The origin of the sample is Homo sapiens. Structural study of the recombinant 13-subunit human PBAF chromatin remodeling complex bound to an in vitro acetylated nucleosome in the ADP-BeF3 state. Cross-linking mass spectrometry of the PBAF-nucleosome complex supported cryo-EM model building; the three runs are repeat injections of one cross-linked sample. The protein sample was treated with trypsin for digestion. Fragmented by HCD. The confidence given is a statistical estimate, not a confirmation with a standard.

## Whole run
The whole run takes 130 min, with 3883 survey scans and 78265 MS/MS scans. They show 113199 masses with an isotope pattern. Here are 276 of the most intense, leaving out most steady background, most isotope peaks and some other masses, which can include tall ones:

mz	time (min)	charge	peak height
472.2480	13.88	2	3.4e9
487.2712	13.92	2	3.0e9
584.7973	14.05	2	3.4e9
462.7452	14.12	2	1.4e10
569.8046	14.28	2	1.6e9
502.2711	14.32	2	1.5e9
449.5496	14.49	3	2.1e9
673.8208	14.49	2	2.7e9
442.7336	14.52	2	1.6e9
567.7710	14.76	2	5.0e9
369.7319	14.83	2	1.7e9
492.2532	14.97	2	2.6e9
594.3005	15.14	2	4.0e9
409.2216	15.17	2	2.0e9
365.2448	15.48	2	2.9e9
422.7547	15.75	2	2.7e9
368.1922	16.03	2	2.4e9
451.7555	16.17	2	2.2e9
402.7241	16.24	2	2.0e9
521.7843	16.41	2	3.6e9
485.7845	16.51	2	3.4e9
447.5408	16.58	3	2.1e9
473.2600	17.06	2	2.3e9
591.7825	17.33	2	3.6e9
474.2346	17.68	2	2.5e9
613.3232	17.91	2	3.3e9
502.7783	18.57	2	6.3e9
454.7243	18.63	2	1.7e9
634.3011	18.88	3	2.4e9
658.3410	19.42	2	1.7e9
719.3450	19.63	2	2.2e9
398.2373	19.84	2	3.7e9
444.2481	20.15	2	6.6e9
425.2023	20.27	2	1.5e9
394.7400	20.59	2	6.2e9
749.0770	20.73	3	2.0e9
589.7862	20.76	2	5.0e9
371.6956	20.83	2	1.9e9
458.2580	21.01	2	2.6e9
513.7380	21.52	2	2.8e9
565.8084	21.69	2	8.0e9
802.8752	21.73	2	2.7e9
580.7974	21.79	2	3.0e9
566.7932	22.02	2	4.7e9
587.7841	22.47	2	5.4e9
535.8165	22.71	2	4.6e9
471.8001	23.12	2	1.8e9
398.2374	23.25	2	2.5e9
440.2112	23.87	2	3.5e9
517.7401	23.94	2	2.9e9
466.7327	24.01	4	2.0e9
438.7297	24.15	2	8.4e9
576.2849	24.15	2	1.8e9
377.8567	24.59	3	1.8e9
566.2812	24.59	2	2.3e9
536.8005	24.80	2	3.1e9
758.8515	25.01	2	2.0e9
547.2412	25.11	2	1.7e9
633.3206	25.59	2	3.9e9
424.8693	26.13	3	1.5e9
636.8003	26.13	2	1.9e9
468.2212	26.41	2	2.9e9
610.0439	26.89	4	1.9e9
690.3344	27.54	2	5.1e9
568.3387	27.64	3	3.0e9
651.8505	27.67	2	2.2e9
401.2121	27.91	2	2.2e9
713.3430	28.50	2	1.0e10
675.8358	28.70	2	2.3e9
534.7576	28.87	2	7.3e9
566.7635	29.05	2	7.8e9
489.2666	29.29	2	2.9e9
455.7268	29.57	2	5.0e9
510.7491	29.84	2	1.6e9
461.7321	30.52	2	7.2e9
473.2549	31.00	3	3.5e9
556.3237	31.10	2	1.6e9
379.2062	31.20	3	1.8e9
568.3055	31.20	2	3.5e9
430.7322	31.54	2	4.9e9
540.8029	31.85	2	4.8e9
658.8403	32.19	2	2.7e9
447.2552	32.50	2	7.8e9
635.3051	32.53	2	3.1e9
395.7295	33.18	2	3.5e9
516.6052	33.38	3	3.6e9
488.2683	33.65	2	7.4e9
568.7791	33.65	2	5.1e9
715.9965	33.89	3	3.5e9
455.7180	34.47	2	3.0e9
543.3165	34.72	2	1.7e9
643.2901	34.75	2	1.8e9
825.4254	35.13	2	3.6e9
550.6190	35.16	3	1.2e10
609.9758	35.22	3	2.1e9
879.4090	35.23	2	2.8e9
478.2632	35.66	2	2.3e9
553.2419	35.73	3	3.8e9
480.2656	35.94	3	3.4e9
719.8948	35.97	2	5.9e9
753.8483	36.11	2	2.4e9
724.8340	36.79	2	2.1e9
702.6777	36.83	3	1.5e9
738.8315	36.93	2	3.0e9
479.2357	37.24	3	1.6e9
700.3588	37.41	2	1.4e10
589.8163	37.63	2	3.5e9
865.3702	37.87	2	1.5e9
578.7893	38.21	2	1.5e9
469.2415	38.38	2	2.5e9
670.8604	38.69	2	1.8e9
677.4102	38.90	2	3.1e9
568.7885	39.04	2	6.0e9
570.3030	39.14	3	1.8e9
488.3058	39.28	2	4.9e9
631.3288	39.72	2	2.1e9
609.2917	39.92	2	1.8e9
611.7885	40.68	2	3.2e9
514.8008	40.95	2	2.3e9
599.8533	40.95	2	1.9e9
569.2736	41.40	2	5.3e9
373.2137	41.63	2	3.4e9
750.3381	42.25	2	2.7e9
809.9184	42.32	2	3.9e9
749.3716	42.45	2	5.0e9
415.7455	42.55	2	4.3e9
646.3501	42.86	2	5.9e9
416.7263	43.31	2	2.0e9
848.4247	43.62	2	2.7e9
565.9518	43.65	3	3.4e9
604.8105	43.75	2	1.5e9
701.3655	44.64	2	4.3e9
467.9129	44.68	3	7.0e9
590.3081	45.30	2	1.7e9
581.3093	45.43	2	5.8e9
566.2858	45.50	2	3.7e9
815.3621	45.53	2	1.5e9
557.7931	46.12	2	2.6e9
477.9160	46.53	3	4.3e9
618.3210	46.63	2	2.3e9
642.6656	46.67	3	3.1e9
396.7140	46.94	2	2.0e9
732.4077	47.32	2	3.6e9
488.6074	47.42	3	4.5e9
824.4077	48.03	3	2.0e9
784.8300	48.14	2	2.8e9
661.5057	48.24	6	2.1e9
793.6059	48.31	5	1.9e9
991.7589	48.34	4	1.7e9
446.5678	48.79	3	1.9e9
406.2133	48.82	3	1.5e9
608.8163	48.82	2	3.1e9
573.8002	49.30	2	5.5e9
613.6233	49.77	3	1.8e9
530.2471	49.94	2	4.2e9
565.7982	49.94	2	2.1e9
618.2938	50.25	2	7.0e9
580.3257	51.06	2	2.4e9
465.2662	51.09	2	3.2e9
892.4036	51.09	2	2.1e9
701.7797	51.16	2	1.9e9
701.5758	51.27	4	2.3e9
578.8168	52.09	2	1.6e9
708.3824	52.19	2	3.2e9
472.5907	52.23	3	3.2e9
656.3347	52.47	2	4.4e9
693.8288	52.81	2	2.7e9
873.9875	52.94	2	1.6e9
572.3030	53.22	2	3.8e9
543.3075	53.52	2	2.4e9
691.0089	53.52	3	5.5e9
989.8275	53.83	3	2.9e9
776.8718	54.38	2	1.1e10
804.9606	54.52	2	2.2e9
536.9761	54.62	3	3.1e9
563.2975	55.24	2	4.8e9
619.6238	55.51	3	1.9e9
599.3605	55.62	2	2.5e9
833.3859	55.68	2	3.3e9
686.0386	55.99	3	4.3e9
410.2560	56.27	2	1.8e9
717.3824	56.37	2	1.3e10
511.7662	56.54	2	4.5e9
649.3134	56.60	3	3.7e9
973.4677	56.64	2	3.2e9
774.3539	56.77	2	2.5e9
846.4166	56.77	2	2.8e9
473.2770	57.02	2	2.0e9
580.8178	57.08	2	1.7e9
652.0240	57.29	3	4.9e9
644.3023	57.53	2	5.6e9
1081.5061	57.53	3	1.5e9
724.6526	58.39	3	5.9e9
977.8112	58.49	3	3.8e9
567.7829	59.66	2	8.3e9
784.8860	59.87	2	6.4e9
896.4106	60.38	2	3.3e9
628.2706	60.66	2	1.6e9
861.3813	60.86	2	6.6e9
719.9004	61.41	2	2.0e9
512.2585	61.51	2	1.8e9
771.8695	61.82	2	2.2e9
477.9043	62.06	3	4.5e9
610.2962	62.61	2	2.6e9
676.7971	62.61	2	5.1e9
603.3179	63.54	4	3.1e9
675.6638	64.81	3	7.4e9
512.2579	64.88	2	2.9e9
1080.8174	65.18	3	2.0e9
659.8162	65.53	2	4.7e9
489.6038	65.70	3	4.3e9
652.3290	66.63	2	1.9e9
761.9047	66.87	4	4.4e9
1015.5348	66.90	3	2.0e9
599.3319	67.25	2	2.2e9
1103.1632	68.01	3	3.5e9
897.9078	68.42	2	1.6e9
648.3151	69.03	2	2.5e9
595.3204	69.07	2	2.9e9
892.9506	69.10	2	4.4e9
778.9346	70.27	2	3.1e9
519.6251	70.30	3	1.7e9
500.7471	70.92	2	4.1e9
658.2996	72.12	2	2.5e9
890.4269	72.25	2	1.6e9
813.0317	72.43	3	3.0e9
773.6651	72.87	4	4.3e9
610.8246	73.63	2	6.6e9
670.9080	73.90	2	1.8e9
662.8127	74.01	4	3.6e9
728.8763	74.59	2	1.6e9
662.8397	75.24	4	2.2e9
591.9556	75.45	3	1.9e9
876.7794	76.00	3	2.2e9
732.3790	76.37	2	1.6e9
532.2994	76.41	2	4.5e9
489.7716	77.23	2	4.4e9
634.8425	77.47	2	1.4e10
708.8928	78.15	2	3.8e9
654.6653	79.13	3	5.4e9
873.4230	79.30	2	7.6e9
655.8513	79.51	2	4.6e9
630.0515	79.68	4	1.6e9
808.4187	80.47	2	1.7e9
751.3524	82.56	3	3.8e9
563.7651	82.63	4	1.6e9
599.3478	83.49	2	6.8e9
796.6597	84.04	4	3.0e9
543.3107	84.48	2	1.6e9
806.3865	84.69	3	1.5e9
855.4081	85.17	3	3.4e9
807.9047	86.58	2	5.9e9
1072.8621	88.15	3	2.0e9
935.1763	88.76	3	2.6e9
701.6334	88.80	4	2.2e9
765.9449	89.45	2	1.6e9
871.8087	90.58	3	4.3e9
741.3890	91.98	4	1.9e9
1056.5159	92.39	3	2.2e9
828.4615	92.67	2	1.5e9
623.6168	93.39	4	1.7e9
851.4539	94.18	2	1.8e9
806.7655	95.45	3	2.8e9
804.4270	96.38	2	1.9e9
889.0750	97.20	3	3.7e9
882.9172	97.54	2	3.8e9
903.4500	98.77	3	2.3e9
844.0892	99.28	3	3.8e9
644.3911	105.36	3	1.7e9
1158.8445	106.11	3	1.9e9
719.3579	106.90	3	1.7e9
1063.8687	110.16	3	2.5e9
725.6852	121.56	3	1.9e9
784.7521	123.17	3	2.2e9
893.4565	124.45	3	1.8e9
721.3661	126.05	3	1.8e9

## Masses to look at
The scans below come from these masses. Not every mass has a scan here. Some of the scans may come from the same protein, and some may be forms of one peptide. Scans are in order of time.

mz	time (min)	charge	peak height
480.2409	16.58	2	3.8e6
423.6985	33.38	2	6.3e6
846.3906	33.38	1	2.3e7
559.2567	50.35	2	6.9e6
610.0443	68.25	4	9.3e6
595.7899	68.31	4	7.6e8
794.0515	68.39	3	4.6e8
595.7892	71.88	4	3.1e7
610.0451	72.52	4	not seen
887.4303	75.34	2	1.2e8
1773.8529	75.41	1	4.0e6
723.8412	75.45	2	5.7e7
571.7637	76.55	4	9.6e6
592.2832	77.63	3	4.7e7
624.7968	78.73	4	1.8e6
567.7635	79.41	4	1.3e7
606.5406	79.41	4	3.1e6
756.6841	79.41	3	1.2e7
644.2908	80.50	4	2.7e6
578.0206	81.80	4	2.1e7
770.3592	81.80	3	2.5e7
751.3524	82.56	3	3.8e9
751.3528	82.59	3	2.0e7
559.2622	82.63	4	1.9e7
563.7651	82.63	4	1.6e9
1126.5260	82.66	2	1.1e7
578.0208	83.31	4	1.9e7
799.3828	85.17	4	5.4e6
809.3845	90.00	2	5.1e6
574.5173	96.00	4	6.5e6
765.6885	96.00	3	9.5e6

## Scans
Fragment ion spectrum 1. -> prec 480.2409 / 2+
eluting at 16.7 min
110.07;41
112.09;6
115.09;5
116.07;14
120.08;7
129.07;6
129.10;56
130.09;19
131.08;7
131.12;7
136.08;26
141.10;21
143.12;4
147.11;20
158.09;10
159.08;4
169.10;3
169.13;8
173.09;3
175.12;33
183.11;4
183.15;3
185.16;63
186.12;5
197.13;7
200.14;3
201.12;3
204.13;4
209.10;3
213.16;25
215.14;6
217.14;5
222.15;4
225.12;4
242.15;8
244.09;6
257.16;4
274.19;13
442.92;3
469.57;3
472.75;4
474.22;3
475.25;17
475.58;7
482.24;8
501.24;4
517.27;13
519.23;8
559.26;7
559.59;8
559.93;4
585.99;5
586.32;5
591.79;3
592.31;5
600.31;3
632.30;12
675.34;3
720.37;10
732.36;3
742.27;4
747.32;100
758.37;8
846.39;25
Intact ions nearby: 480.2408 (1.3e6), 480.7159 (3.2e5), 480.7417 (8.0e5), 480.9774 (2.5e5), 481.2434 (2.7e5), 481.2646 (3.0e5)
Interpreted peaks: 175.12 = y1 +R; 274.19 = y2 +V; 517.27 = y4 +NE; 632.30 = y5 +D; 747.32 = y6 +D; 846.39 = y7 +V; 213.16 = b2 +IV; 158.09 = y1-NH3; 257.16 = y2-NH3; 185.16 = a2; 244.09 = NE internal; 112.09 = Imm-R-NH3
Assignment: IVDDNEVR [confident]
Source protein: AT-rich interactive domain-containing protein 2 (ARID2, Q68CP9)

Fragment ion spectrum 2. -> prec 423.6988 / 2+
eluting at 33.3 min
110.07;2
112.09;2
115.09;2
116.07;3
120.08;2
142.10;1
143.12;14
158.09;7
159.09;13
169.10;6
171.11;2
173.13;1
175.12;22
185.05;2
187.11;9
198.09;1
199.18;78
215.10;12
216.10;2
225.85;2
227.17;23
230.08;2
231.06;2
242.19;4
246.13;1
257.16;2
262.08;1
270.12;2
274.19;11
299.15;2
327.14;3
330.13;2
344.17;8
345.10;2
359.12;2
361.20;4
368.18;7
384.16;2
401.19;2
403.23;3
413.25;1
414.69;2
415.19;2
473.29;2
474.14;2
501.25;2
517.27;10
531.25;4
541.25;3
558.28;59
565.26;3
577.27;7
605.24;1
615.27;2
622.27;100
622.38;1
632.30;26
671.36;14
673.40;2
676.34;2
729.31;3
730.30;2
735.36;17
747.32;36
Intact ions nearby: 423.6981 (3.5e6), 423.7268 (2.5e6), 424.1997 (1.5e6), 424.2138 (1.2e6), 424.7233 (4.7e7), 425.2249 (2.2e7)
Compared with scan 1, this peptide measures about 113.08 Da lighter. Shared peaks include that scan's y1, y2, y4, y5 and y6.
Interpreted peaks: 175.12 = y1 +R; 274.19 = y2 +V; 403.23 = y3 +E; 517.27 = y4 +N; 632.30 = y5 +D; 747.32 = y6 +D; 215.10 = b2 +VD; 330.13 = b3 +D; 158.09 = y1-NH3; 257.16 = y2-NH3; 615.27 = y5-NH3; 729.31 = y6-H2O; 730.30 = y6-NH3; 187.11 = a2; 414.69 = p-H2O 2+; 415.19 = p-NH3 2+; 345.10 = DDN internal; 359.12 = DNE internal; 474.14 = DDNE internal; 112.09 = Imm-R-NH3
Assignment: VDDNEVR [confident]
Source protein: AT-rich interactive domain-containing protein 2 (ARID2, Q68CP9)

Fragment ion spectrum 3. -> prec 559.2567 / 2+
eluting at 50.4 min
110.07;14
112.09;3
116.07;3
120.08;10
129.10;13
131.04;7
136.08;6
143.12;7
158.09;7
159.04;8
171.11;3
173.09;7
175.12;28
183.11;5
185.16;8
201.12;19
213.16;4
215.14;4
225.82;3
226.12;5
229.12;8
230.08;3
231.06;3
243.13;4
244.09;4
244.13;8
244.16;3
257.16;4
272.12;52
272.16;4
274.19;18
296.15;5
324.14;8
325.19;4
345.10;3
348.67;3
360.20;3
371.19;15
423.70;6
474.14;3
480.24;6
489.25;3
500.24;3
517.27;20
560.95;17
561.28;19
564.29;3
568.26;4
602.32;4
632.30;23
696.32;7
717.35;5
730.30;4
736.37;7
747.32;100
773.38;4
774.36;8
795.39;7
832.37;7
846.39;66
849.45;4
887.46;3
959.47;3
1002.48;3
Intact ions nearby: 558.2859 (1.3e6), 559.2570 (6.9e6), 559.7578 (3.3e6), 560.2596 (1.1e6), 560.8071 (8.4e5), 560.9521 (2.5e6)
Compared with scan 1, this peptide measures about 158.03 Da heavier. Recurring here: that scan's y1, y2, y4, y5, y6 and y7. Moved by the same mass: that scan's b2 to 371.19 (b3 here).
Interpreted peaks: 175.12 = y1 +R; 274.19 = y2 +V; 517.27 = y4 +NE; 632.30 = y5 +D; 747.32 = y6 +D; 846.39 = y7 +V; 423.70 = y7 2+; 959.47 = y8 +I; 480.24 = y8 2+; 159.04 = b1 +[+43.0058]-D; 272.12 = b2 +I; 371.19 = b3 +V; 158.09 = y1-NH3; 257.16 = y2-NH3; 500.24 = y4-NH3; 730.30 = y6-NH3; 131.04 = a1; 244.13 = a2; 185.16 = IV-CO internal; 201.12 = EV-CO internal; 213.16 = IV internal; 229.12 = EV internal; 230.08 = DN internal; 231.06 = DD internal; 244.09 = NE internal; 345.10 = DDN internal; 474.14 = DDNE internal; 112.09 = Imm-R-NH3
Assignment: [+43.0058]-DIVDDNEVR [probable]
Source protein: AT-rich interactive domain-containing protein 2 (ARID2, Q68CP9)

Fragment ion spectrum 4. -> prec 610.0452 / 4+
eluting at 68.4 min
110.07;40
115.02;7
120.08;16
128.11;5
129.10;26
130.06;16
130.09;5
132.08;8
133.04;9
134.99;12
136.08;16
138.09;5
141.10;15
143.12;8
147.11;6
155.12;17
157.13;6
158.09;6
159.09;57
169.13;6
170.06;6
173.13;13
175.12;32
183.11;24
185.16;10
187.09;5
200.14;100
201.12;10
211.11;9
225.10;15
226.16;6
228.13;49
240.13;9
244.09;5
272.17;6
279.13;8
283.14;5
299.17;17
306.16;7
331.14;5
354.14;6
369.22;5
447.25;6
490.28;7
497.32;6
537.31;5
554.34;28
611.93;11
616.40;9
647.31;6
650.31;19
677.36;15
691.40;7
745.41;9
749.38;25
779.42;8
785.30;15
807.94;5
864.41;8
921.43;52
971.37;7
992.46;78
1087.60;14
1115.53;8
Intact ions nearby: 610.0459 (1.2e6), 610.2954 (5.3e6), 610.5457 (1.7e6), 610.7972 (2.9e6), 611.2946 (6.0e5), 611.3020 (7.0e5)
Interpreted peaks: 147.11 = y1 +K; 497.32 = y4 +PPR; 691.40 = y5 +H[+57.0215]; 677.36 = y10 2+; 225.10 = b2 +SH; 354.14 = b3 +E; 785.30 = b8; 971.37 = b9 +W; 129.10 = y1-H2O; 130.09 = y1-NH3; 110.07 = Imm-H; 120.08 = Imm-F; 159.09 = Imm-W
Assignment: SHEGTSGEWIWESLFH[+57.0215]PPRK [unlikely]
Source protein: AT-rich interactive domain-containing protein 2 (ARID2, Q68CP9), if the peptide is right

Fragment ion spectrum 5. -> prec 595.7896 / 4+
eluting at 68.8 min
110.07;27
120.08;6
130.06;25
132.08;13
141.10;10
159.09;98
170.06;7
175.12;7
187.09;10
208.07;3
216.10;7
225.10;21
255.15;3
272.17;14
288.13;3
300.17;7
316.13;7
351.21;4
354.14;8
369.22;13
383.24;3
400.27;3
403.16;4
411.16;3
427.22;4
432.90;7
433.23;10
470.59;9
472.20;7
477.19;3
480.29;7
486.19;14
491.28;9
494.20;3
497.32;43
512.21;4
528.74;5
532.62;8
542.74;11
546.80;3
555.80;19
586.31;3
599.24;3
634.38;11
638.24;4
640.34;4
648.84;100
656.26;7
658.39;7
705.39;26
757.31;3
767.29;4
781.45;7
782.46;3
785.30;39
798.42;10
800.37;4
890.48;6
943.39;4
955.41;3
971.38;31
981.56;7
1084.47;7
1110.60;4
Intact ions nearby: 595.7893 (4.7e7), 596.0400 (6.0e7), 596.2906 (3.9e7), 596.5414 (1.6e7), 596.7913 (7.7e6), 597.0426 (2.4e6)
Interpreted peaks: 400.27 = y3 +PRK; 497.32 = y4 +P; 634.38 = y5 +H; 781.45 = y6 +F; 981.56 = y8 +SL; 491.28 = y8 2+; 1110.60 = y9 +E; 555.80 = y9 2+; 648.84 = y10 2+ +W; 432.90 = y10 3+; 705.39 = y11 2+ +I; 470.59 = y11 3+; 798.42 = y12 2+ +W; 532.62 = y12 3+; 225.10 = b2 +SH; 354.14 = b3 +E; 411.16 = b4 +G; 512.21 = b5 +T; 599.24 = b6 +S; 656.26 = b7 +G; 785.30 = b8 +E; 971.38 = b9 +W; 486.19 = b9 2+; 1084.47 = b10 +I; 542.74 = b10 2+; 383.24 = y3-NH3; 480.29 = y4-NH3; 546.80 = y9-H2O 2+; 640.34 = y10-NH3 2+; 494.20 = b5-H2O; 638.24 = b7-H2O; 767.29 = b8-H2O; 477.19 = b9-H2O 2+; 757.31 = a8; 943.39 = a9; 272.17 = WI-CO internal; 288.13 = EW-CO internal; 300.17 = WI internal; 316.13 = EW internal; 351.21 = PPR internal; 403.16 = WES internal; 110.07 = Imm-H; 120.08 = Imm-F; 159.09 = Imm-W; 433.23 = y10 3+ M+1
Assignment: SHEGTSGEWIWESLFHPPRK [confident]
Source protein: AT-rich interactive domain-containing protein 2 (ARID2, Q68CP9)

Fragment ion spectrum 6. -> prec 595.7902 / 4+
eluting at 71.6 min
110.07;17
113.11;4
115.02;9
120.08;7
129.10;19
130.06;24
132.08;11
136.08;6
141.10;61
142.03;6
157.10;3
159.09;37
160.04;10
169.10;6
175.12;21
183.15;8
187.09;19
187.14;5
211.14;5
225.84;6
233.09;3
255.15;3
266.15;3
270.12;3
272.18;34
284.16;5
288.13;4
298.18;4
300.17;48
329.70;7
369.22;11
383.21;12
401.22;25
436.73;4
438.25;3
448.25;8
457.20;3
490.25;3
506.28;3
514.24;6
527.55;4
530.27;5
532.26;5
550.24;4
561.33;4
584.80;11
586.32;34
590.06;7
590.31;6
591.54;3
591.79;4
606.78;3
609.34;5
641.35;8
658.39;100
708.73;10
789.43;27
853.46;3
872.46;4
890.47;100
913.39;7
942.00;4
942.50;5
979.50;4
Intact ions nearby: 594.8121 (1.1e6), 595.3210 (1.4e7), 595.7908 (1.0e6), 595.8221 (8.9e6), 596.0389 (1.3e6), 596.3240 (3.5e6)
Interpreted peaks: 175.12 = y1 +R; 272.18 = y2 +P; 369.22 = y3 +P; 506.28 = y4 +H; 853.46 = y7 +SLF; 584.80 = y9 2+ +WE; 641.35 = y10 2+ +I; 913.39 = b9; 457.20 = b9 2+; 550.24 = b10 2+ +W; 606.78 = b11 2+ +I; 255.15 = y2-NH3; 591.54 = p-NH3 4+; 110.07 = Imm-H; 120.08 = Imm-F; 159.09 = Imm-W; 591.79 = p-NH3 4+ M+1
Assignment: KSHEGTSGEWIWESLFHPPR [probable]
Source protein: AT-rich interactive domain-containing protein 2 (ARID2, Q68CP9)

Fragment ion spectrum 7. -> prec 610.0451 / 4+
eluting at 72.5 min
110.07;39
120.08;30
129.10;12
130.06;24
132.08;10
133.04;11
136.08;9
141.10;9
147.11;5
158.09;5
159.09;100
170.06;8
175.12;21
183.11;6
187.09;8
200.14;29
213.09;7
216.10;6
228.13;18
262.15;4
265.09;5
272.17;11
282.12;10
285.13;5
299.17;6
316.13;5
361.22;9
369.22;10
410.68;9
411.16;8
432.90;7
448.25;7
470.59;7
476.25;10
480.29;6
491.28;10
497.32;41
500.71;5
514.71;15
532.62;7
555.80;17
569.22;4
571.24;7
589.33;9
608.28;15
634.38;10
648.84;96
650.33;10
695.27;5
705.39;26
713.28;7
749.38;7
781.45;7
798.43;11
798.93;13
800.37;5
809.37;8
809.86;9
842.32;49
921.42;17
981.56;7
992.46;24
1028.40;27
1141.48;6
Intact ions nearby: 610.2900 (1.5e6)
Interpreted peaks: 147.11 = y1 +K; 497.32 = y4 +PPR; 634.38 = y5 +H; 781.45 = y6 +F; 981.56 = y8 +SL; 491.28 = y8 2+; 555.80 = y9 2+ +E; 648.84 = y10 2+ +W; 432.90 = y10 3+; 705.39 = y11 2+ +I; 470.59 = y11 3+; 798.43 = y12 2+ +W; 532.62 = y12 3+; 282.12 = b2 +[+57.0215]-SH; 411.16 = b3 +E; 569.22 = b5 +GT; 713.28 = b7 +SG; 842.32 = b8 +E; 1028.40 = b9 +W; 514.71 = b9 2+; 1141.48 = b10 +I; 571.24 = b10 2+; 129.10 = y1-H2O; 480.29 = y4-NH3; 695.27 = b7-H2O; 285.13 = FH internal; 316.13 = EW internal; 110.07 = Imm-H; 120.08 = Imm-F; 159.09 = Imm-W; 798.93 = y12 2+ M+1
Assignment: [+57.0215]-SHEGTSGEWIWESLFHPPRK [possible]; or SH[+57.0215]EGTSGEWIWESLFHPPRK [unlikely]
The doubt is over which residue is modified.
Source protein: AT-rich interactive domain-containing protein 2 (ARID2, Q68CP9), if the peptide is right

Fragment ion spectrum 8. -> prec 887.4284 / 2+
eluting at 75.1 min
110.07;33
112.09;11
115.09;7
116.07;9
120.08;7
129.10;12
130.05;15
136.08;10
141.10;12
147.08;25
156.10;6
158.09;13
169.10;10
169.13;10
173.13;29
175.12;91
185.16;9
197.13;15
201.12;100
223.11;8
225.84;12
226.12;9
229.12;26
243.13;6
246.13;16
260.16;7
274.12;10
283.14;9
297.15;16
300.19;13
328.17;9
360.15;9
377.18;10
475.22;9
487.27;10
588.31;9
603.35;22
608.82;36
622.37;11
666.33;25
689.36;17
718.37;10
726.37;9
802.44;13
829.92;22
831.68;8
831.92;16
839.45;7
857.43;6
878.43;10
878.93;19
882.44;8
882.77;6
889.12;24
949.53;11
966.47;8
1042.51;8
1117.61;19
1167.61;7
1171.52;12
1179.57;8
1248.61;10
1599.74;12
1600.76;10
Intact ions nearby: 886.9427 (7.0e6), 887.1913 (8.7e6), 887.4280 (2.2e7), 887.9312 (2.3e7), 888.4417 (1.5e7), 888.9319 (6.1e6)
Interpreted peaks: 175.12 = y1 +R; 377.18 = y3 +SD; 603.35 = y5 +LI; 718.37 = y6 +D; 487.27 = y8 2+ +VR; 608.82 = y10 2+ +NE; 666.33 = y11 2+ +D; 829.92 = y14 2+ +IVD; 229.12 = b2 +DI; 1171.52 = b10; 1599.74 = b14; 158.09 = y1-NH3; 360.15 = y3-NH3; 201.12 = a2; 300.19 = a3; 878.43 = p-H2O 2+; 878.93 = p-NH3 2+; 112.09 = Imm-R-NH3
Assignment: DIVDDNEVRDLISDR [confident]
Source protein: AT-rich interactive domain-containing protein 2 (ARID2, Q68CP9)

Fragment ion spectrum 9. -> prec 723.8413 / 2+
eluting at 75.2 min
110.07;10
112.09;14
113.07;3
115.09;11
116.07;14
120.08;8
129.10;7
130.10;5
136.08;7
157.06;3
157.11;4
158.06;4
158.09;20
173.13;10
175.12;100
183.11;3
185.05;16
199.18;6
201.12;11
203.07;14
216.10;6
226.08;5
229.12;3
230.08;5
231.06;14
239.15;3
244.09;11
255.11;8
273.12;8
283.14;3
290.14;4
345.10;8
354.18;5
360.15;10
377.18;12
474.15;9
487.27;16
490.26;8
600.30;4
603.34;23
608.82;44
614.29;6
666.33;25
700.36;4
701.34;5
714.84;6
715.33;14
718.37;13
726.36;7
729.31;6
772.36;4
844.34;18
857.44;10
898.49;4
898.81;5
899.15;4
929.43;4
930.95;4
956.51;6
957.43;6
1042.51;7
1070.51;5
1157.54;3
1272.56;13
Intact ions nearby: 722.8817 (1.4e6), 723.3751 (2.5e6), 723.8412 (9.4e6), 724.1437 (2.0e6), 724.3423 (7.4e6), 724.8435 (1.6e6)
Against scan 8, the neutral mass is about 327.17 Da lighter. Recurring here: that scan's y1, y3, y5, y6, y8 2+, y10 2+ and y11 2+. Moved by the same mass: that scan's b10 to 844.34 (b7 here), b14 to 1272.56 (b11 here).
Interpreted peaks: 175.12 = y1 +R; 290.14 = y2 +D; 377.18 = y3 +S; 490.26 = y4 +I; 603.34 = y5 +L; 718.37 = y6 +D; 487.27 = y8 2+ +VR; 608.82 = y10 2+ +NE; 666.33 = y11 2+ +D; 231.06 = b2 +DD; 345.10 = b3 +N; 474.15 = b4 +E; 729.31 = b6 +VR; 844.34 = b7 +D; 957.43 = b8 +L; 1070.51 = b9 +I; 1157.54 = b10 +S; 1272.56 = b11 +D; 157.11 = y1-H2O; 158.09 = y1-NH3; 273.12 = y2-NH3; 360.15 = y3-NH3; 700.36 = y6-H2O; 701.34 = y6-NH3; 857.44 = y7-NH3; 956.51 = y8-NH3; 600.30 = y10-NH3 2+; 203.07 = a2; 929.43 = a8; 1042.51 = a9; 714.84 = p-H2O 2+; 715.33 = p-NH3 2+; 173.13 = IS-CO internal; 201.12 = IS internal; 216.10 = NE-CO internal; 226.08 = NE-H2O internal; 229.12 = EV internal; 230.08 = DN internal; 244.09 = NE internal; 112.09 = Imm-R-NH3
Assignment: DDNEVRDLISDR [confident]
Source protein: AT-rich interactive domain-containing protein 2 (ARID2, Q68CP9)

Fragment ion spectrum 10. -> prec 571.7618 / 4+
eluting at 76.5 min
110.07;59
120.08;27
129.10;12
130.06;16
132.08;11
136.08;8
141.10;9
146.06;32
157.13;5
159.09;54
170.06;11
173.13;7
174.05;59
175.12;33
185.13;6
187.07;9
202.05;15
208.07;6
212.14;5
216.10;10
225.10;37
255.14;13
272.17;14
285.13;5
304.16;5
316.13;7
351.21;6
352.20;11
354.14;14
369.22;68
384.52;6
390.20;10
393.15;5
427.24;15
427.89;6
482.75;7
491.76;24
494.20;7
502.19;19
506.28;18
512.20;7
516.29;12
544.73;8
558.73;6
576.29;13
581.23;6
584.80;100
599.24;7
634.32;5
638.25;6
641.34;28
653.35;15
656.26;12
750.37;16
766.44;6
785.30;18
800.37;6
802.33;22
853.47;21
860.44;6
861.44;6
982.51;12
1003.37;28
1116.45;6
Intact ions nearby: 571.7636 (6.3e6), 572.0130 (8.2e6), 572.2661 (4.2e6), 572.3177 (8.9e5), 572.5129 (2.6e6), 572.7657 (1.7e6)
Compared with scan 5, this peptide measures about 96.11 Da lighter. Recurring here: scan 5's b2, b3, b5, b6, b7 and b8. Shifted by that mass, divided by the ion's charge: scan 5's y12 2+ to 750.37 (y11 2+ here).
Interpreted peaks: 175.12 = y1 +R; 272.17 = y2 +P; 369.22 = y3 +P; 506.28 = y4 +H; 653.35 = y5 +F; 766.44 = y6 +L; 853.47 = y7 +S; 427.24 = y7 2+; 982.51 = y8 +E; 491.76 = y8 2+; 584.80 = y9 2+ +W; 390.20 = y9 3+; 641.34 = y10 2+ +I; 427.89 = y10 3+; 750.37 = y11 2+ +W[+31.9898]; 225.10 = b2 +SH; 354.14 = b3 +E; 512.20 = b5 +GT; 599.24 = b6 +S; 656.26 = b7 +G; 785.30 = b8 +E; 393.15 = b8 2+; 1003.37 = b9 +W[+31.9898]; 502.19 = b9 2+; 1116.45 = b10 +I; 558.73 = b10 2+; 255.14 = y2-NH3; 351.21 = y3-H2O; 352.20 = y3-NH3; 482.75 = y8-H2O 2+; 576.29 = y9-NH3 2+; 494.20 = b5-H2O; 581.23 = b6-H2O; 638.25 = b7-H2O; 187.07 = EG internal; 285.13 = FH internal; 316.13 = WE internal; 110.07 = Imm-H; 120.08 = Imm-F; 159.09 = Imm-W
Assignment: SHEGTSGEW[+31.9898]IWESLFHPPR [probable]
Source protein: AT-rich interactive domain-containing protein 2 (ARID2, Q68CP9)

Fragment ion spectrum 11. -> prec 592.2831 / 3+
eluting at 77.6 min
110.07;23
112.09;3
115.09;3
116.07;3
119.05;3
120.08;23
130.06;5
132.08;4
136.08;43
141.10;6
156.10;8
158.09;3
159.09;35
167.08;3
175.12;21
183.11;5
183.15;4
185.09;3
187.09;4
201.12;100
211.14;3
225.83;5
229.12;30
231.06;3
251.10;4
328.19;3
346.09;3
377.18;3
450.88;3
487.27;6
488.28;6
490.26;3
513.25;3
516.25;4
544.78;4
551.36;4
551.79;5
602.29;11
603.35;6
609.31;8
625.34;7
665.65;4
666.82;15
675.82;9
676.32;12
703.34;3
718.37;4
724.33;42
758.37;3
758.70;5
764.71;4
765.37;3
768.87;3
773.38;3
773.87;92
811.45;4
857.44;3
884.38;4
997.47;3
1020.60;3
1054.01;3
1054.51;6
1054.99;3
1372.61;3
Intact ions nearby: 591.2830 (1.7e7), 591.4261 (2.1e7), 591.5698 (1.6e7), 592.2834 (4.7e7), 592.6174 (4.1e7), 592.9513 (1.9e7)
Relative to scan 8, this peptide measures about 0.99 Da heavier. Recurring here: scan 8's b2, y1, y3, y5, y6 and y8 2+. Moved by the same mass, divided by the ion's charge: scan 8's y10 2+ to 609.31, y11 2+ to 666.82.
Interpreted peaks: 175.12 = y1 +R; 377.18 = y3 +SD; 490.26 = y4 +I; 603.35 = y5 +L; 718.37 = y6 +D; 487.27 = y8 2+ +VR; 551.79 = y9 2+ +E; 609.31 = y10 2+ +N[+0.9840]; 666.82 = y11 2+ +D; 724.33 = y12 2+ +D; 773.87 = y13 2+ +V; 516.25 = y13 3+; 229.12 = b2 +DI; 328.19 = b3 +V; 158.09 = y1-NH3; 857.44 = y7-NH3; 765.37 = y13-NH3 2+; 201.12 = a2; 231.06 = DD internal; 346.09 = DDN[+0.9840] internal; 112.09 = Imm-R-NH3
Assignment: DIVDDN[+0.9840]EVRDLISDR [confident]
Source protein: AT-rich interactive domain-containing protein 2 (ARID2, Q68CP9)

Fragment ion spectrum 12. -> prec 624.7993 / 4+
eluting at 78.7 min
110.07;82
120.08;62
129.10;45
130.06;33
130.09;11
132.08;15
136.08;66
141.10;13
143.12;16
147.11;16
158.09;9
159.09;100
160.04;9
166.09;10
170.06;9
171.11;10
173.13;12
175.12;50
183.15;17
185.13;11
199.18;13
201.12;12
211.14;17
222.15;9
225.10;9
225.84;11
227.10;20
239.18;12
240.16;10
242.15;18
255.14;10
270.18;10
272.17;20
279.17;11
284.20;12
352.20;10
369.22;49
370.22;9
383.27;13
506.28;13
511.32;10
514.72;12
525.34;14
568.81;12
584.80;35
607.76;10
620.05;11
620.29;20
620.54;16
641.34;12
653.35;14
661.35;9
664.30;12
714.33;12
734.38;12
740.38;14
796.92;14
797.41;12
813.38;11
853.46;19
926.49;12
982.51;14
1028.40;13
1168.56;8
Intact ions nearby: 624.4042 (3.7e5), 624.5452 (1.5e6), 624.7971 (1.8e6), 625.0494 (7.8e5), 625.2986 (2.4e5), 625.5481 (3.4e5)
Interpreted peaks: 175.12 = y1 +R; 272.17 = y2 +P; 369.22 = y3 +P; 506.28 = y4 +H; 653.35 = y5 +F; 853.46 = y7 +SL; 982.51 = y8 +E; 584.80 = y9 2+ +W; 641.34 = y10 2+ +I; 734.38 = y11 2+ +W; 166.09 = b3 2+ +N[+0.9840]KS; 514.72 = b10 2+; 607.76 = b11 2+ +W; 664.30 = b12 2+ +I; 158.09 = y1-NH3; 255.14 = y2-NH3; 352.20 = y3-NH3; 227.10 = b2-NH3; 620.05 = p-H2O 4+; 620.29 = p-NH3 4+; 173.13 = SL-CO internal; 201.12 = SL internal; 225.10 = SH internal; 110.07 = Imm-H; 120.08 = Imm-F; 159.09 = Imm-W; 620.54 = p-NH3 4+ M+1
Assignment: N[+0.9840]KSHEGTSGEWIWESLFHPPR selected as M+1 [probable]
Source protein: AT-rich interactive domain-containing protein 2 (ARID2, Q68CP9)

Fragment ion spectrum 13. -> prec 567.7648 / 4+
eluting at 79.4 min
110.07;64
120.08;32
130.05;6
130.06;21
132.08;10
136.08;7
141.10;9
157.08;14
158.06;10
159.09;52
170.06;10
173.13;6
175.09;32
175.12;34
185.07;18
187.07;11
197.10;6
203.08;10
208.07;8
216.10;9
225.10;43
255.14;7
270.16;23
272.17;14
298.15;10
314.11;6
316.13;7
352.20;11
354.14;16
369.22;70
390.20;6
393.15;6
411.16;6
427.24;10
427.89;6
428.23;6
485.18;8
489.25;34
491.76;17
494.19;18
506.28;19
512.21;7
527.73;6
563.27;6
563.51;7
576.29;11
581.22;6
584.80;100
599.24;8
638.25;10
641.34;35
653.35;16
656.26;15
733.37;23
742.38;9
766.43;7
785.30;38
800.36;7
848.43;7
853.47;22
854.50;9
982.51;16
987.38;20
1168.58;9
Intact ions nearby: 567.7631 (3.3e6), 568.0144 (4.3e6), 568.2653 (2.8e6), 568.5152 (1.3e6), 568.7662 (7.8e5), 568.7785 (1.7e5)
Relative to scan 10, this peptide measures about 15.99 Da lighter. Recurring here: that scan's y7, y7 2+, y8, y8 2+, y9 2+, y9 3+, y10 2+ and y10 3+. Shifted by that mass, divided by the ion's charge: scan 10's b9 to 987.38, b9 2+ to 494.19, y11 2+ to 742.38.
Interpreted peaks: 175.12 = y1 +R; 272.17 = y2 +P; 369.22 = y3 +P; 506.28 = y4 +H; 653.35 = y5 +F; 766.43 = y6 +L; 853.47 = y7 +S; 427.24 = y7 2+; 982.51 = y8 +E; 491.76 = y8 2+; 1168.58 = y9 +W; 584.80 = y9 2+; 390.20 = y9 3+; 641.34 = y10 2+ +I; 427.89 = y10 3+; 742.38 = y11 2+ +W[+15.9949]; 225.10 = b2 +SH; 354.14 = b3 +E; 411.16 = b4 +G; 512.21 = b5 +T; 599.24 = b6 +S; 656.26 = b7 +G; 785.30 = b8 +E; 393.15 = b8 2+; 987.38 = b9 +W[+15.9949]; 494.19 = b9 2+; 255.14 = y2-NH3; 352.20 = y3-NH3; 489.25 = y4-NH3; 576.29 = y9-NH3 2+; 733.37 = y11-H2O 2+; 581.22 = b6-H2O; 638.25 = b7-H2O; 197.10 = a2; 563.27 = p-H2O 4+; 563.51 = p-NH3 4+; 187.07 = EG internal; 316.13 = WE internal; 110.07 = Imm-H; 120.08 = Imm-F; 159.09 = Imm-W
Assignment: SHEGTSGEW[+15.9949]IWESLFHPPR [probable]
Source protein: AT-rich interactive domain-containing protein 2 (ARID2, Q68CP9)

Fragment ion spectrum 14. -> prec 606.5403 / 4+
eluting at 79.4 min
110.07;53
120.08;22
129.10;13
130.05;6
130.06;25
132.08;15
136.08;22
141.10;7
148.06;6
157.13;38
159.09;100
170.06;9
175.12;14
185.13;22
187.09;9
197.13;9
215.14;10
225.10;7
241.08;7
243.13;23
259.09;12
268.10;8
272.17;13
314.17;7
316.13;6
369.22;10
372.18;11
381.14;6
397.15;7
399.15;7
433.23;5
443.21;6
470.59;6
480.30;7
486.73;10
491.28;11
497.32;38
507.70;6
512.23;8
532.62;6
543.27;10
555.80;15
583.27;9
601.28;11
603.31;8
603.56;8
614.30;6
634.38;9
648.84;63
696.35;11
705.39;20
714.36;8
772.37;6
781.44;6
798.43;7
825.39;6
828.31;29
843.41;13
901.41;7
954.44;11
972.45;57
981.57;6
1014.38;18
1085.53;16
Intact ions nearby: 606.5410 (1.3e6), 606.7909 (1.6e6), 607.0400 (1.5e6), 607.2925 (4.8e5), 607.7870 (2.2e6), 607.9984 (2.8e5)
Compared with scan 5, the neutral mass is about 43.00 Da heavier. Shared peaks include that scan's y8, y8 2+, y9 2+, y10 2+, y11 2+, y11 3+, y12 2+ and y12 3+. Shifted by that mass, divided by the ion's charge: scan 5's b2 to 268.10, b3 to 397.15, b8 to 828.31, b9 to 1014.38, b9 2+ to 507.70.
Interpreted peaks: 497.32 = y4; 634.38 = y5 +H; 781.44 = y6 +F; 981.57 = y8 +SL; 491.28 = y8 2+; 555.80 = y9 2+ +E; 648.84 = y10 2+ +W; 705.39 = y11 2+ +I; 470.59 = y11 3+; 798.43 = y12 2+ +W; 532.62 = y12 3+; 268.10 = b2 +[+43.0058]-SH; 397.15 = b3 +E; 828.31 = b8; 1014.38 = b9 +W; 507.70 = b9 2+; 129.10 = y1-H2O; 480.30 = y4-NH3; 316.13 = EW internal; 110.07 = Imm-H; 120.08 = Imm-F; 159.09 = Imm-W
Assignment: [+43.0058]-SHEGTSGEWIWESLFHPPRK [likely]
Source protein: AT-rich interactive domain-containing protein 2 (ARID2, Q68CP9), if the peptide is right

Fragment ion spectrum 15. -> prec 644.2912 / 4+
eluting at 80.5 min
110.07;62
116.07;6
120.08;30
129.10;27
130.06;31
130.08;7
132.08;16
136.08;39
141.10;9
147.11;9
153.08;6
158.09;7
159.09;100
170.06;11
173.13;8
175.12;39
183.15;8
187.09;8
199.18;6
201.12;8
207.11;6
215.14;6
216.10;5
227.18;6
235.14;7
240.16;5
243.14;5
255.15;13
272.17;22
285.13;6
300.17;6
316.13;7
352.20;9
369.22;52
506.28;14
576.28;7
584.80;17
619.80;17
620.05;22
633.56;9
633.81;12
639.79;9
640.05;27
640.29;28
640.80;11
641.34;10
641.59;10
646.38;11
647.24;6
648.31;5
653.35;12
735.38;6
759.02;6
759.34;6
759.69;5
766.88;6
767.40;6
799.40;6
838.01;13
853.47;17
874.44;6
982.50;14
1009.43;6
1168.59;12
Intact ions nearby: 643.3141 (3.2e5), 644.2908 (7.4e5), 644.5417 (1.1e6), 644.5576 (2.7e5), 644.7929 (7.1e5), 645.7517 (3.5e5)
Interpreted peaks: 175.12 = y1 +R; 272.17 = y2 +P; 369.22 = y3 +P; 506.28 = y4 +H; 653.35 = y5 +F; 853.47 = y7 +SL; 982.50 = y8 +E; 1168.59 = y9 +W; 584.80 = y9 2+; 641.34 = y10 2+ +I; 243.14 = b2 +NK; 647.24 = b11 2+; 158.09 = y1-NH3; 255.15 = y2-NH3; 352.20 = y3-NH3; 576.28 = y9-NH3 2+; 1009.43 = b10-H3PO4; 619.80 = p-H3PO4 4+; 639.79 = p-H2O 4+; 173.13 = SL-CO internal; 201.12 = SL internal; 285.13 = FH internal; 300.17 = WI internal; 316.13 = EW internal; 110.07 = Imm-H; 120.08 = Imm-F; 159.09 = Imm-W; 620.05 = p-H3PO4 4+ M+1; 640.05 = p-H2O 4+ M+1
Assignment: NKSHEGTS[+79.9663]GEWIWESLFHPPR [possible]; or NKS[+79.9663]HEGTSGEWIWESLFHPPR [possible]; or NKSHEGT[+79.9663]SGEWIWESLFHPPR [unlikely]
The doubt is over which residue is modified.
Source protein: AT-rich interactive domain-containing protein 2 (ARID2, Q68CP9)

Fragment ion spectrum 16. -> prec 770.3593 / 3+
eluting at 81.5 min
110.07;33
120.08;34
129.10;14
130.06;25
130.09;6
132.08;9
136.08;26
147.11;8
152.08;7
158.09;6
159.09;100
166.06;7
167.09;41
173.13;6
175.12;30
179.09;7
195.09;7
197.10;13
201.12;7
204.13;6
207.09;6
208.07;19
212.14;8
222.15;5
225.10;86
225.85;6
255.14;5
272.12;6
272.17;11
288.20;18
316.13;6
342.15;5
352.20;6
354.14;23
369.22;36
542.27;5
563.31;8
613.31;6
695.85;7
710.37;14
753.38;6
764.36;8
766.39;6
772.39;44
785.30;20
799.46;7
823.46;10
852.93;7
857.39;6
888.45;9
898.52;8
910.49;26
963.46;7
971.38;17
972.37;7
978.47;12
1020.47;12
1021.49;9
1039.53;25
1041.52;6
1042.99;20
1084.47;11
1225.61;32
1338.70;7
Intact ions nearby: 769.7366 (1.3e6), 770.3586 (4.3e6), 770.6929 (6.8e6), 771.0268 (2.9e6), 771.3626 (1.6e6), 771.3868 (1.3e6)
Relative to scan 10, the neutral mass is about 25.04 Da heavier. Recurring here: scan 10's b2, b3, b8, y1, y2 and y3.
Interpreted peaks: 175.12 = y1 +R; 272.17 = y2 +P; 369.22 = y3 +P; 563.31 = y4 +H[+57.0215]; 710.37 = y5 +F; 823.46 = y6 +L; 910.49 = y7 +S; 1039.53 = y8 +E; 1225.61 = y9 +W; 613.31 = y9 2+; 1338.70 = y10 +I; 978.47 = y16 2+; 1042.99 = y17 2+ +E; 225.10 = b2 +SH; 354.14 = b3 +E; 785.30 = b8; 971.38 = b9 +W; 1084.47 = b10 +I; 158.09 = y1-NH3; 255.14 = y2-NH3; 352.20 = y3-NH3; 207.09 = b2-H2O; 197.10 = a2; 764.36 = p-H2O 3+; 173.13 = SL-CO internal; 201.12 = SL internal; 316.13 = EW internal; 342.15 = FH[+57.0215] internal; 542.27 = SLFH[+57.0215] internal; 110.07 = Imm-H; 120.08 = Imm-F; 159.09 = Imm-W
Assignment: SHEGTSGEWIWESLFH[+57.0215]PPR [probable]
Source protein: AT-rich interactive domain-containing protein 2 (ARID2, Q68CP9)

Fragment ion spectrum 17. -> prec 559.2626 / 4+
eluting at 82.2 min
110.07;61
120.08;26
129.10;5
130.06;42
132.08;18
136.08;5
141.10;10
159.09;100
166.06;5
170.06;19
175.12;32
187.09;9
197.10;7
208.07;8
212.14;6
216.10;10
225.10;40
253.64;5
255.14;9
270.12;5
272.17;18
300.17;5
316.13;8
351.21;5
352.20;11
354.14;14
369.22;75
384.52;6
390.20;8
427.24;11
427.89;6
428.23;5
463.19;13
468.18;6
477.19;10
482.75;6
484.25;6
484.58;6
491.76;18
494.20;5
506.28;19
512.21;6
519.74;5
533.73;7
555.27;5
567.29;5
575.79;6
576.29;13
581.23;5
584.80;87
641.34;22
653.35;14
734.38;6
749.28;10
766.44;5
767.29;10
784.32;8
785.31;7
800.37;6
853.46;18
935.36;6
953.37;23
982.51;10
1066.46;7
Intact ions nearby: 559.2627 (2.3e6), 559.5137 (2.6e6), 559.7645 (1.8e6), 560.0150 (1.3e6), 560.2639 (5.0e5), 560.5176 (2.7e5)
Interpreted peaks: 175.12 = y1 +R; 272.17 = y2 +P; 369.22 = y3 +P; 506.28 = y4 +H; 253.64 = y4 2+; 653.35 = y5 +F; 766.44 = y6 +L; 853.46 = y7 +S; 427.24 = y7 2+; 982.51 = y8 +E; 491.76 = y8 2+; 584.80 = y9 2+ +W; 390.20 = y9 3+; 641.34 = y10 2+ +I; 427.89 = y10 3+; 734.38 = y11 2+ +W; 225.10 = b2 +SH; 354.14 = b3 +E; 512.21 = b5 +GT; 581.23 = b6 +S[-18.0106]; 767.29 = b8 +GE; 953.37 = b9 +W; 477.19 = b9 2+; 1066.46 = b10 +I; 533.73 = b10 2+; 255.14 = y2-NH3; 351.21 = y3-H2O; 352.20 = y3-NH3; 482.75 = y8-H2O 2+; 575.79 = y9-H2O 2+; 576.29 = y9-NH3 2+; 494.20 = b5-H2O; 749.28 = b8-H2O; 935.36 = b9-H2O; 468.18 = b9-H2O 2+; 197.10 = a2; 300.17 = WI internal; 316.13 = EW internal; 110.07 = Imm-H; 120.08 = Imm-F; 159.09 = Imm-W
Assignment: SHEGTS[-18.0106]GEWIWESLFHPPR [possible]; or SHEGTSGE[-18.0106]WIWESLFHPPR [unlikely]; or SHEGT[-18.0106]SGEWIWESLFHPPR [unlikely]
The doubt is over which residue is modified.
Source protein: AT-rich interactive domain-containing protein 2 (ARID2, Q68CP9)

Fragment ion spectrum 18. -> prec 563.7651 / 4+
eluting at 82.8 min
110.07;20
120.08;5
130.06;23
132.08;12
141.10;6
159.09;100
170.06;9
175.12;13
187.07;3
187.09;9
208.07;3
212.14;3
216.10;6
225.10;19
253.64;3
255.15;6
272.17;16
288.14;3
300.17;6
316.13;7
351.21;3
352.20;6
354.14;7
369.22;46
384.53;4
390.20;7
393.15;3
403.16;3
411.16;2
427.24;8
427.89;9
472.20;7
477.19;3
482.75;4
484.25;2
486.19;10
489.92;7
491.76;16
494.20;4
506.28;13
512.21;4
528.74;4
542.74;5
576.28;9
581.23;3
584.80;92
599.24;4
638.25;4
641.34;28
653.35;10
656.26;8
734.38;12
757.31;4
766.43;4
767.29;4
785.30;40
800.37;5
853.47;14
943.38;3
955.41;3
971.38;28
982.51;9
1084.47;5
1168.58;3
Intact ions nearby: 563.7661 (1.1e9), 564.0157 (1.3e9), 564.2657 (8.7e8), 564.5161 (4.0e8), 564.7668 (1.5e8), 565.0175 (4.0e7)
Compared with scan 16, this peptide measures about 57.02 Da lighter. Recurring here: scan 16's b2, b3, b8, b9, b10, y1, y2 and y3. Shifted by that mass: that scan's y4 to 506.28, y5 to 653.35, y6 to 766.43, y7 to 853.47, y8 to 982.51.
Interpreted peaks: 175.12 = y1 +R; 272.17 = y2 +P; 369.22 = y3 +P; 506.28 = y4 +H; 253.64 = y4 2+; 653.35 = y5 +F; 766.43 = y6 +L; 853.47 = y7 +S; 427.24 = y7 2+; 982.51 = y8 +E; 491.76 = y8 2+; 1168.58 = y9 +W; 584.80 = y9 2+; 390.20 = y9 3+; 641.34 = y10 2+ +I; 427.89 = y10 3+; 734.38 = y11 2+ +W; 489.92 = y11 3+; 225.10 = b2 +SH; 354.14 = b3 +E; 411.16 = b4 +G; 512.21 = b5 +T; 599.24 = b6 +S; 656.26 = b7 +G; 785.30 = b8 +E; 393.15 = b8 2+; 971.38 = b9 +W; 486.19 = b9 2+; 1084.47 = b10 +I; 542.74 = b10 2+; 255.15 = y2-NH3; 351.21 = y3-H2O; 352.20 = y3-NH3; 482.75 = y8-H2O 2+; 576.28 = y9-NH3 2+; 494.20 = b5-H2O; 581.23 = b6-H2O; 638.25 = b7-H2O; 767.29 = b8-H2O; 477.19 = b9-H2O 2+; 757.31 = a8; 943.38 = a9; 187.07 = EG internal; 288.14 = EW-CO internal; 300.17 = WI internal; 316.13 = EW internal; 403.16 = WES internal; 110.07 = Imm-H; 120.08 = Imm-F; 159.09 = Imm-W
Assignment: SHEGTSGEWIWESLFHPPR [confident]
Source protein: AT-rich interactive domain-containing protein 2 (ARID2, Q68CP9)

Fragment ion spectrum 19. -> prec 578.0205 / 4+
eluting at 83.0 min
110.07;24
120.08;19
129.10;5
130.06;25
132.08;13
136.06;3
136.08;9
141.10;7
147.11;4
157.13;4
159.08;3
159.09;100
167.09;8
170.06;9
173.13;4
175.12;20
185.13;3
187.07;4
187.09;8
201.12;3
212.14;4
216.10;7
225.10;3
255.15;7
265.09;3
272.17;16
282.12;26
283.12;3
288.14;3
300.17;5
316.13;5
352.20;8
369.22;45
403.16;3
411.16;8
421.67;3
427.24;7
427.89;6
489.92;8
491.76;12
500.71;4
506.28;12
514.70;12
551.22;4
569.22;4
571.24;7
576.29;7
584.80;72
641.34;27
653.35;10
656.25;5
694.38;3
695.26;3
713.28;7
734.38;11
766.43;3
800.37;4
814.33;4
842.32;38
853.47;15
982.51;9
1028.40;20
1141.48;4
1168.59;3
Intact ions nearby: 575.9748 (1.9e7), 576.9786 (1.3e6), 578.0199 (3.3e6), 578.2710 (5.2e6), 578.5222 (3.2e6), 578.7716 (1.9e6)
The same neutral mass as scan 16, in a different charge state, but 2 min later. A modification may sit on another residue here, which would move the fragments between the two sites. The peaks in common include scan 16's y1, y2 and y3.
Interpreted peaks: 175.12 = y1 +R; 272.17 = y2 +P; 369.22 = y3 +P; 506.28 = y4 +H; 653.35 = y5 +F; 766.43 = y6 +L; 853.47 = y7 +S; 427.24 = y7 2+; 982.51 = y8 +E; 491.76 = y8 2+; 1168.59 = y9 +W; 584.80 = y9 2+; 641.34 = y10 2+ +I; 427.89 = y10 3+; 734.38 = y11 2+ +W; 489.92 = y11 3+; 282.12 = b2 +[+57.0215]-SH; 411.16 = b3 +E; 713.28 = b7; 842.32 = b8 +E; 421.67 = b8 2+; 1028.40 = b9 +W; 514.70 = b9 2+; 571.24 = b10 2+ +I; 255.15 = y2-NH3; 352.20 = y3-NH3; 576.29 = y9-NH3 2+; 551.22 = b5-H2O; 814.33 = a8; 173.13 = SL-CO internal; 187.07 = EG internal; 201.12 = SL internal; 288.14 = EW-CO internal; 300.17 = WI internal; 316.13 = EW internal; 403.16 = WES internal; 110.07 = Imm-H; 120.08 = Imm-F; 159.09 = Imm-W
Assignment: [+57.0215]-SHEGTSGEWIWESLFHPPR [possible]; or SH[+57.0215]EGTSGEWIWESLFHPPR [unlikely]
The doubt is over which residue is modified.
Source protein: AT-rich interactive domain-containing protein 2 (ARID2, Q68CP9), if the peptide is right

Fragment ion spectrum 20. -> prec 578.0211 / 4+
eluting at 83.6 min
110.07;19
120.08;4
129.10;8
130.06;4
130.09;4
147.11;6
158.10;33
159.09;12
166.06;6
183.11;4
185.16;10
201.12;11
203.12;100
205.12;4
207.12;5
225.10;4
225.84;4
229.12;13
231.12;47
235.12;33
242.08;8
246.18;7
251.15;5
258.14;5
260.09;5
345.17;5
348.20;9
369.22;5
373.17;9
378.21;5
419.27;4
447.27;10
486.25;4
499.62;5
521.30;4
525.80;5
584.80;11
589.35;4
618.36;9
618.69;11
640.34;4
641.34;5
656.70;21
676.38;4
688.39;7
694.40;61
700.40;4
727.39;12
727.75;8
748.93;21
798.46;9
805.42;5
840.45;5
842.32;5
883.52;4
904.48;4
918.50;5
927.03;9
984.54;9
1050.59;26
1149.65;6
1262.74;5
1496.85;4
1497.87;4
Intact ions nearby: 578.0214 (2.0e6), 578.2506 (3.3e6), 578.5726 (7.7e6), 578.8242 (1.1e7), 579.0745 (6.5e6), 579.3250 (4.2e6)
Interpreted peaks: 369.22 = y3 +PPR; 584.80 = y9 2+; 641.34 = y10 2+ +I; 225.10 = b2 +SH; 842.32 = b8; 110.07 = Imm-H; 120.08 = Imm-F; 159.09 = Imm-W
Assignment: SHEGTSGE[+57.0215]WIWESLFHPPR [unlikely]; or SHE[+57.0215]GTSGEWIWESLFHPPR [unlikely]; or [+57.0215]-SHEGTSGEWIWESLFHPPR [unlikely]
The doubt is over which residue is modified.
Source protein: AT-rich interactive domain-containing protein 2 (ARID2, Q68CP9), if the peptide is right

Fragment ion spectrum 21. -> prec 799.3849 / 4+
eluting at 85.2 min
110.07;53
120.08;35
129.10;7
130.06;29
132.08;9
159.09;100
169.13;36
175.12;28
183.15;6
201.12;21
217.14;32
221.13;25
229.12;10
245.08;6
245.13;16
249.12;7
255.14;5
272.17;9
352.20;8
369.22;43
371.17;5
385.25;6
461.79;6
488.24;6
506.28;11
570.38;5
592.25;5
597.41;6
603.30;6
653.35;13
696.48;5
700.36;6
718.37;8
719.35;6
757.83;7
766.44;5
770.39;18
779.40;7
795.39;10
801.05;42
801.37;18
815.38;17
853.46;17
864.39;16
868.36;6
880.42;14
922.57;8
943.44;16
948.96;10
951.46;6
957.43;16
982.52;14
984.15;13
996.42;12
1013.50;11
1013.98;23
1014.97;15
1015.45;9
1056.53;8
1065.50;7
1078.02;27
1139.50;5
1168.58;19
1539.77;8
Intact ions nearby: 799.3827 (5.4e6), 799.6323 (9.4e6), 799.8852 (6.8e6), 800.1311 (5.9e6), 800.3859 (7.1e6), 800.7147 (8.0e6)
Against scan 6, this peptide measures about 814.38 Da heavier. The peaks in common include that scan's y1, y2, y3, y4 and y7. Shifted by that mass, divided by the ion's charge: that scan's b9 2+ to 864.39 (b16 2+ here), b10 2+ to 957.43 (b17 2+ here), b11 2+ to 1013.98 (b18 2+ here).
Interpreted peaks: 175.12 = y1 +R; 272.17 = y2 +P; 369.22 = y3 +P; 506.28 = y4 +H; 653.35 = y5 +F; 766.44 = y6 +L; 853.46 = y7 +S; 1168.58 = y9 +WE; 229.12 = b2 +DL; 700.36 = b6; 815.38 = b7 +N[+0.9840]; 864.39 = b16 2+; 957.43 = b17 2+ +W; 1013.98 = b18 2+ +I; 255.14 = y2-NH3; 352.20 = y3-NH3; 245.13 = y4-NH3 2+; 1013.50 = b9-NH3; 201.12 = a2; 110.07 = Imm-H; 120.08 = Imm-F; 159.09 = Imm-W
Assignment: DLISDRN[+0.9840]KSHEGTSGEWIWESLFHPPR [likely]
Source protein: AT-rich interactive domain-containing protein 2 (ARID2, Q68CP9), if the peptide is right

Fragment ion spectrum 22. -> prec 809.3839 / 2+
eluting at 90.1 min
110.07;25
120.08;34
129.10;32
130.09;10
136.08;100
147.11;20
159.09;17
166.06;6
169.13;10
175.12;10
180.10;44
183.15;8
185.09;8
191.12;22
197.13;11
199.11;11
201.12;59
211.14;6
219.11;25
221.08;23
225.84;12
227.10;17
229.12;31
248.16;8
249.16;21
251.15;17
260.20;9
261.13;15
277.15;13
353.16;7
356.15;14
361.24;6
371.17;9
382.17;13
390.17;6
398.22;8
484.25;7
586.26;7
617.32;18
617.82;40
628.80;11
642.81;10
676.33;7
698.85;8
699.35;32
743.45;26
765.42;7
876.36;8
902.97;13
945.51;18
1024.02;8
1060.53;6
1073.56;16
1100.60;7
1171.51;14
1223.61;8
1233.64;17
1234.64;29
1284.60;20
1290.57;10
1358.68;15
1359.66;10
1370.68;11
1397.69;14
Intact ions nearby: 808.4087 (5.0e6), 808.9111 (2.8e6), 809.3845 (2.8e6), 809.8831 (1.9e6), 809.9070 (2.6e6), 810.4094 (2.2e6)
Interpreted peaks: 221.08 = y2 +SD; 1060.53 = y9; 1290.57 = y11 +DD; 229.12 = b2 +DI; 1171.51 = b10; 586.26 = b10 2+; 1284.60 = b11 +L; 642.81 = b11 2+; 1397.69 = b12 +I; 699.35 = b12 2+; 201.12 = a2
Assignment: DIVDDNEVRDLISD [possible]
Source protein: AT-rich interactive domain-containing protein 2 (ARID2, Q68CP9), if the peptide is right

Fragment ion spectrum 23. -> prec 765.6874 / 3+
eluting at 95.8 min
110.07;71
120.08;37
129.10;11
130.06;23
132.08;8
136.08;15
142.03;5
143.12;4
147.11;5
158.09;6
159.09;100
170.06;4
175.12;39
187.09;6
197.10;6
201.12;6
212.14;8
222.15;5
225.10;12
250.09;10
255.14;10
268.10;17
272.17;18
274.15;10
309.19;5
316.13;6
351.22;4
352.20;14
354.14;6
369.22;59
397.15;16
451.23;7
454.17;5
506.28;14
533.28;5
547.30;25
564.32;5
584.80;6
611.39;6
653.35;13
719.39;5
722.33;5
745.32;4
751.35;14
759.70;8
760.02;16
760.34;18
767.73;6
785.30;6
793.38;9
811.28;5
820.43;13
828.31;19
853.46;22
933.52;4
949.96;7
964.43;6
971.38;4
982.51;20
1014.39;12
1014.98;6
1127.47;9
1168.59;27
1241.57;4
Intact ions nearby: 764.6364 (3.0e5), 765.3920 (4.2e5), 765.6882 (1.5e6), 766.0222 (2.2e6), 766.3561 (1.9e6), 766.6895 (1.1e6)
Against scan 16, this peptide measures about 14.02 Da lighter. The peaks in common include that scan's y1, y2 and y3.
Interpreted peaks: 175.12 = y1 +R; 272.17 = y2 +P; 369.22 = y3 +P; 506.28 = y4 +H; 653.35 = y5 +F; 853.46 = y7 +SL; 982.51 = y8 +E; 1168.59 = y9 +W; 584.80 = y9 2+; 949.96 = y16 2+; 268.10 = b2 +[+43.0058]-SH; 397.15 = b3 +E; 454.17 = b4 +G; 828.31 = b8; 1014.39 = b9 +W; 1127.47 = b10 +I; 158.09 = y1-NH3; 255.14 = y2-NH3; 352.20 = y3-NH3; 250.09 = b2-H2O; 760.02 = p-NH3 3+; 201.12 = SL internal; 316.13 = EW internal; 110.07 = Imm-H; 120.08 = Imm-F; 159.09 = Imm-W
Assignment: [+43.0058]-SHEGTSGEWIWESLFHPPR [probable]
Source protein: AT-rich interactive domain-containing protein 2 (ARID2, Q68CP9)

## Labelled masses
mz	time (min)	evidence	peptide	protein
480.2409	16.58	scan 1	IVDDNEVR	ARID2
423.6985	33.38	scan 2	VDDNEVR	ARID2
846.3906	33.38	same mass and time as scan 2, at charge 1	VDDNEVR	ARID2
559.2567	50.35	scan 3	[+43.0058]-DIVDDNEVR	ARID2
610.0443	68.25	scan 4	SHEGTSGEWIWESLFH[+57.0215]PPRK (only a guess)	ARID2, if the peptide is right
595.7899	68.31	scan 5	SHEGTSGEWIWESLFHPPRK	ARID2
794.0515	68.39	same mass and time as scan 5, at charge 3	SHEGTSGEWIWESLFHPPRK	ARID2
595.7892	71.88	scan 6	KSHEGTSGEWIWESLFHPPR	ARID2
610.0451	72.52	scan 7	[+57.0215]-SHEGTSGEWIWESLFHPPRK (only a guess)	ARID2, if the peptide is right
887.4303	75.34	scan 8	DIVDDNEVRDLISDR	ARID2
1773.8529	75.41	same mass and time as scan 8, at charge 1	DIVDDNEVRDLISDR	ARID2
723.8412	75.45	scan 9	DDNEVRDLISDR	ARID2
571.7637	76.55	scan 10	SHEGTSGEW[+31.9898]IWESLFHPPR	ARID2
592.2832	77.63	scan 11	DIVDDN[+0.9840]EVRDLISDR	ARID2
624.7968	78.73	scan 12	N[+0.9840]KSHEGTSGEWIWESLFHPPR selected as M+1	ARID2
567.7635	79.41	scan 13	SHEGTSGEW[+15.9949]IWESLFHPPR	ARID2
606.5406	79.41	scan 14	[+43.0058]-SHEGTSGEWIWESLFHPPRK (uncertain)	ARID2, if the peptide is right
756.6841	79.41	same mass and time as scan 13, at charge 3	SHEGTSGEW[+15.9949]IWESLFHPPR	ARID2
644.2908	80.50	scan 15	NKSHEGTS[+79.9663]GEWIWESLFHPPR (site uncertain)	ARID2
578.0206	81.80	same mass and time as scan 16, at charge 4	SHEGTSGEWIWESLFH[+57.0215]PPR	ARID2
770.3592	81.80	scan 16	SHEGTSGEWIWESLFH[+57.0215]PPR	ARID2
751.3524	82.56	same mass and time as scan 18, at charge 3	SHEGTSGEWIWESLFHPPR	ARID2
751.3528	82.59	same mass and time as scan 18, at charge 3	SHEGTSGEWIWESLFHPPR	ARID2
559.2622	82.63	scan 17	SHEGTS[-18.0106]GEWIWESLFHPPR (site uncertain)	ARID2
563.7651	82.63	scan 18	SHEGTSGEWIWESLFHPPR	ARID2
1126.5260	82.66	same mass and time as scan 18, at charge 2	SHEGTSGEWIWESLFHPPR	ARID2
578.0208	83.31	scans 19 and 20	[+57.0215]-SHEGTSGEWIWESLFHPPR (uncertain)	ARID2, if the peptide is right
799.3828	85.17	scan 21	DLISDRN[+0.9840]KSHEGTSGEWIWESLFHPPR (uncertain)	ARID2, if the peptide is right
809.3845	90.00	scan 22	DIVDDNEVRDLISD (uncertain)	ARID2, if the peptide is right
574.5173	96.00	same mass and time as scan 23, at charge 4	[+43.0058]-SHEGTSGEWIWESLFHPPR	ARID2
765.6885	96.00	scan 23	[+43.0058]-SHEGTSGEWIWESLFHPPR	ARID2

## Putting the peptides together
- Scans 1, 2, 3, 5, 6, 8, 9, 10, 11, 12, 13, 15, 16, 17, 18 and 23: 9 peptides of AT-rich interactive domain-containing protein 2 (ARID2, Q68CP9). These scans cover residues 239-275 of its 1835 residues. Scans 4, 7, 14, 19, 20, 21 and 22 may belong here too.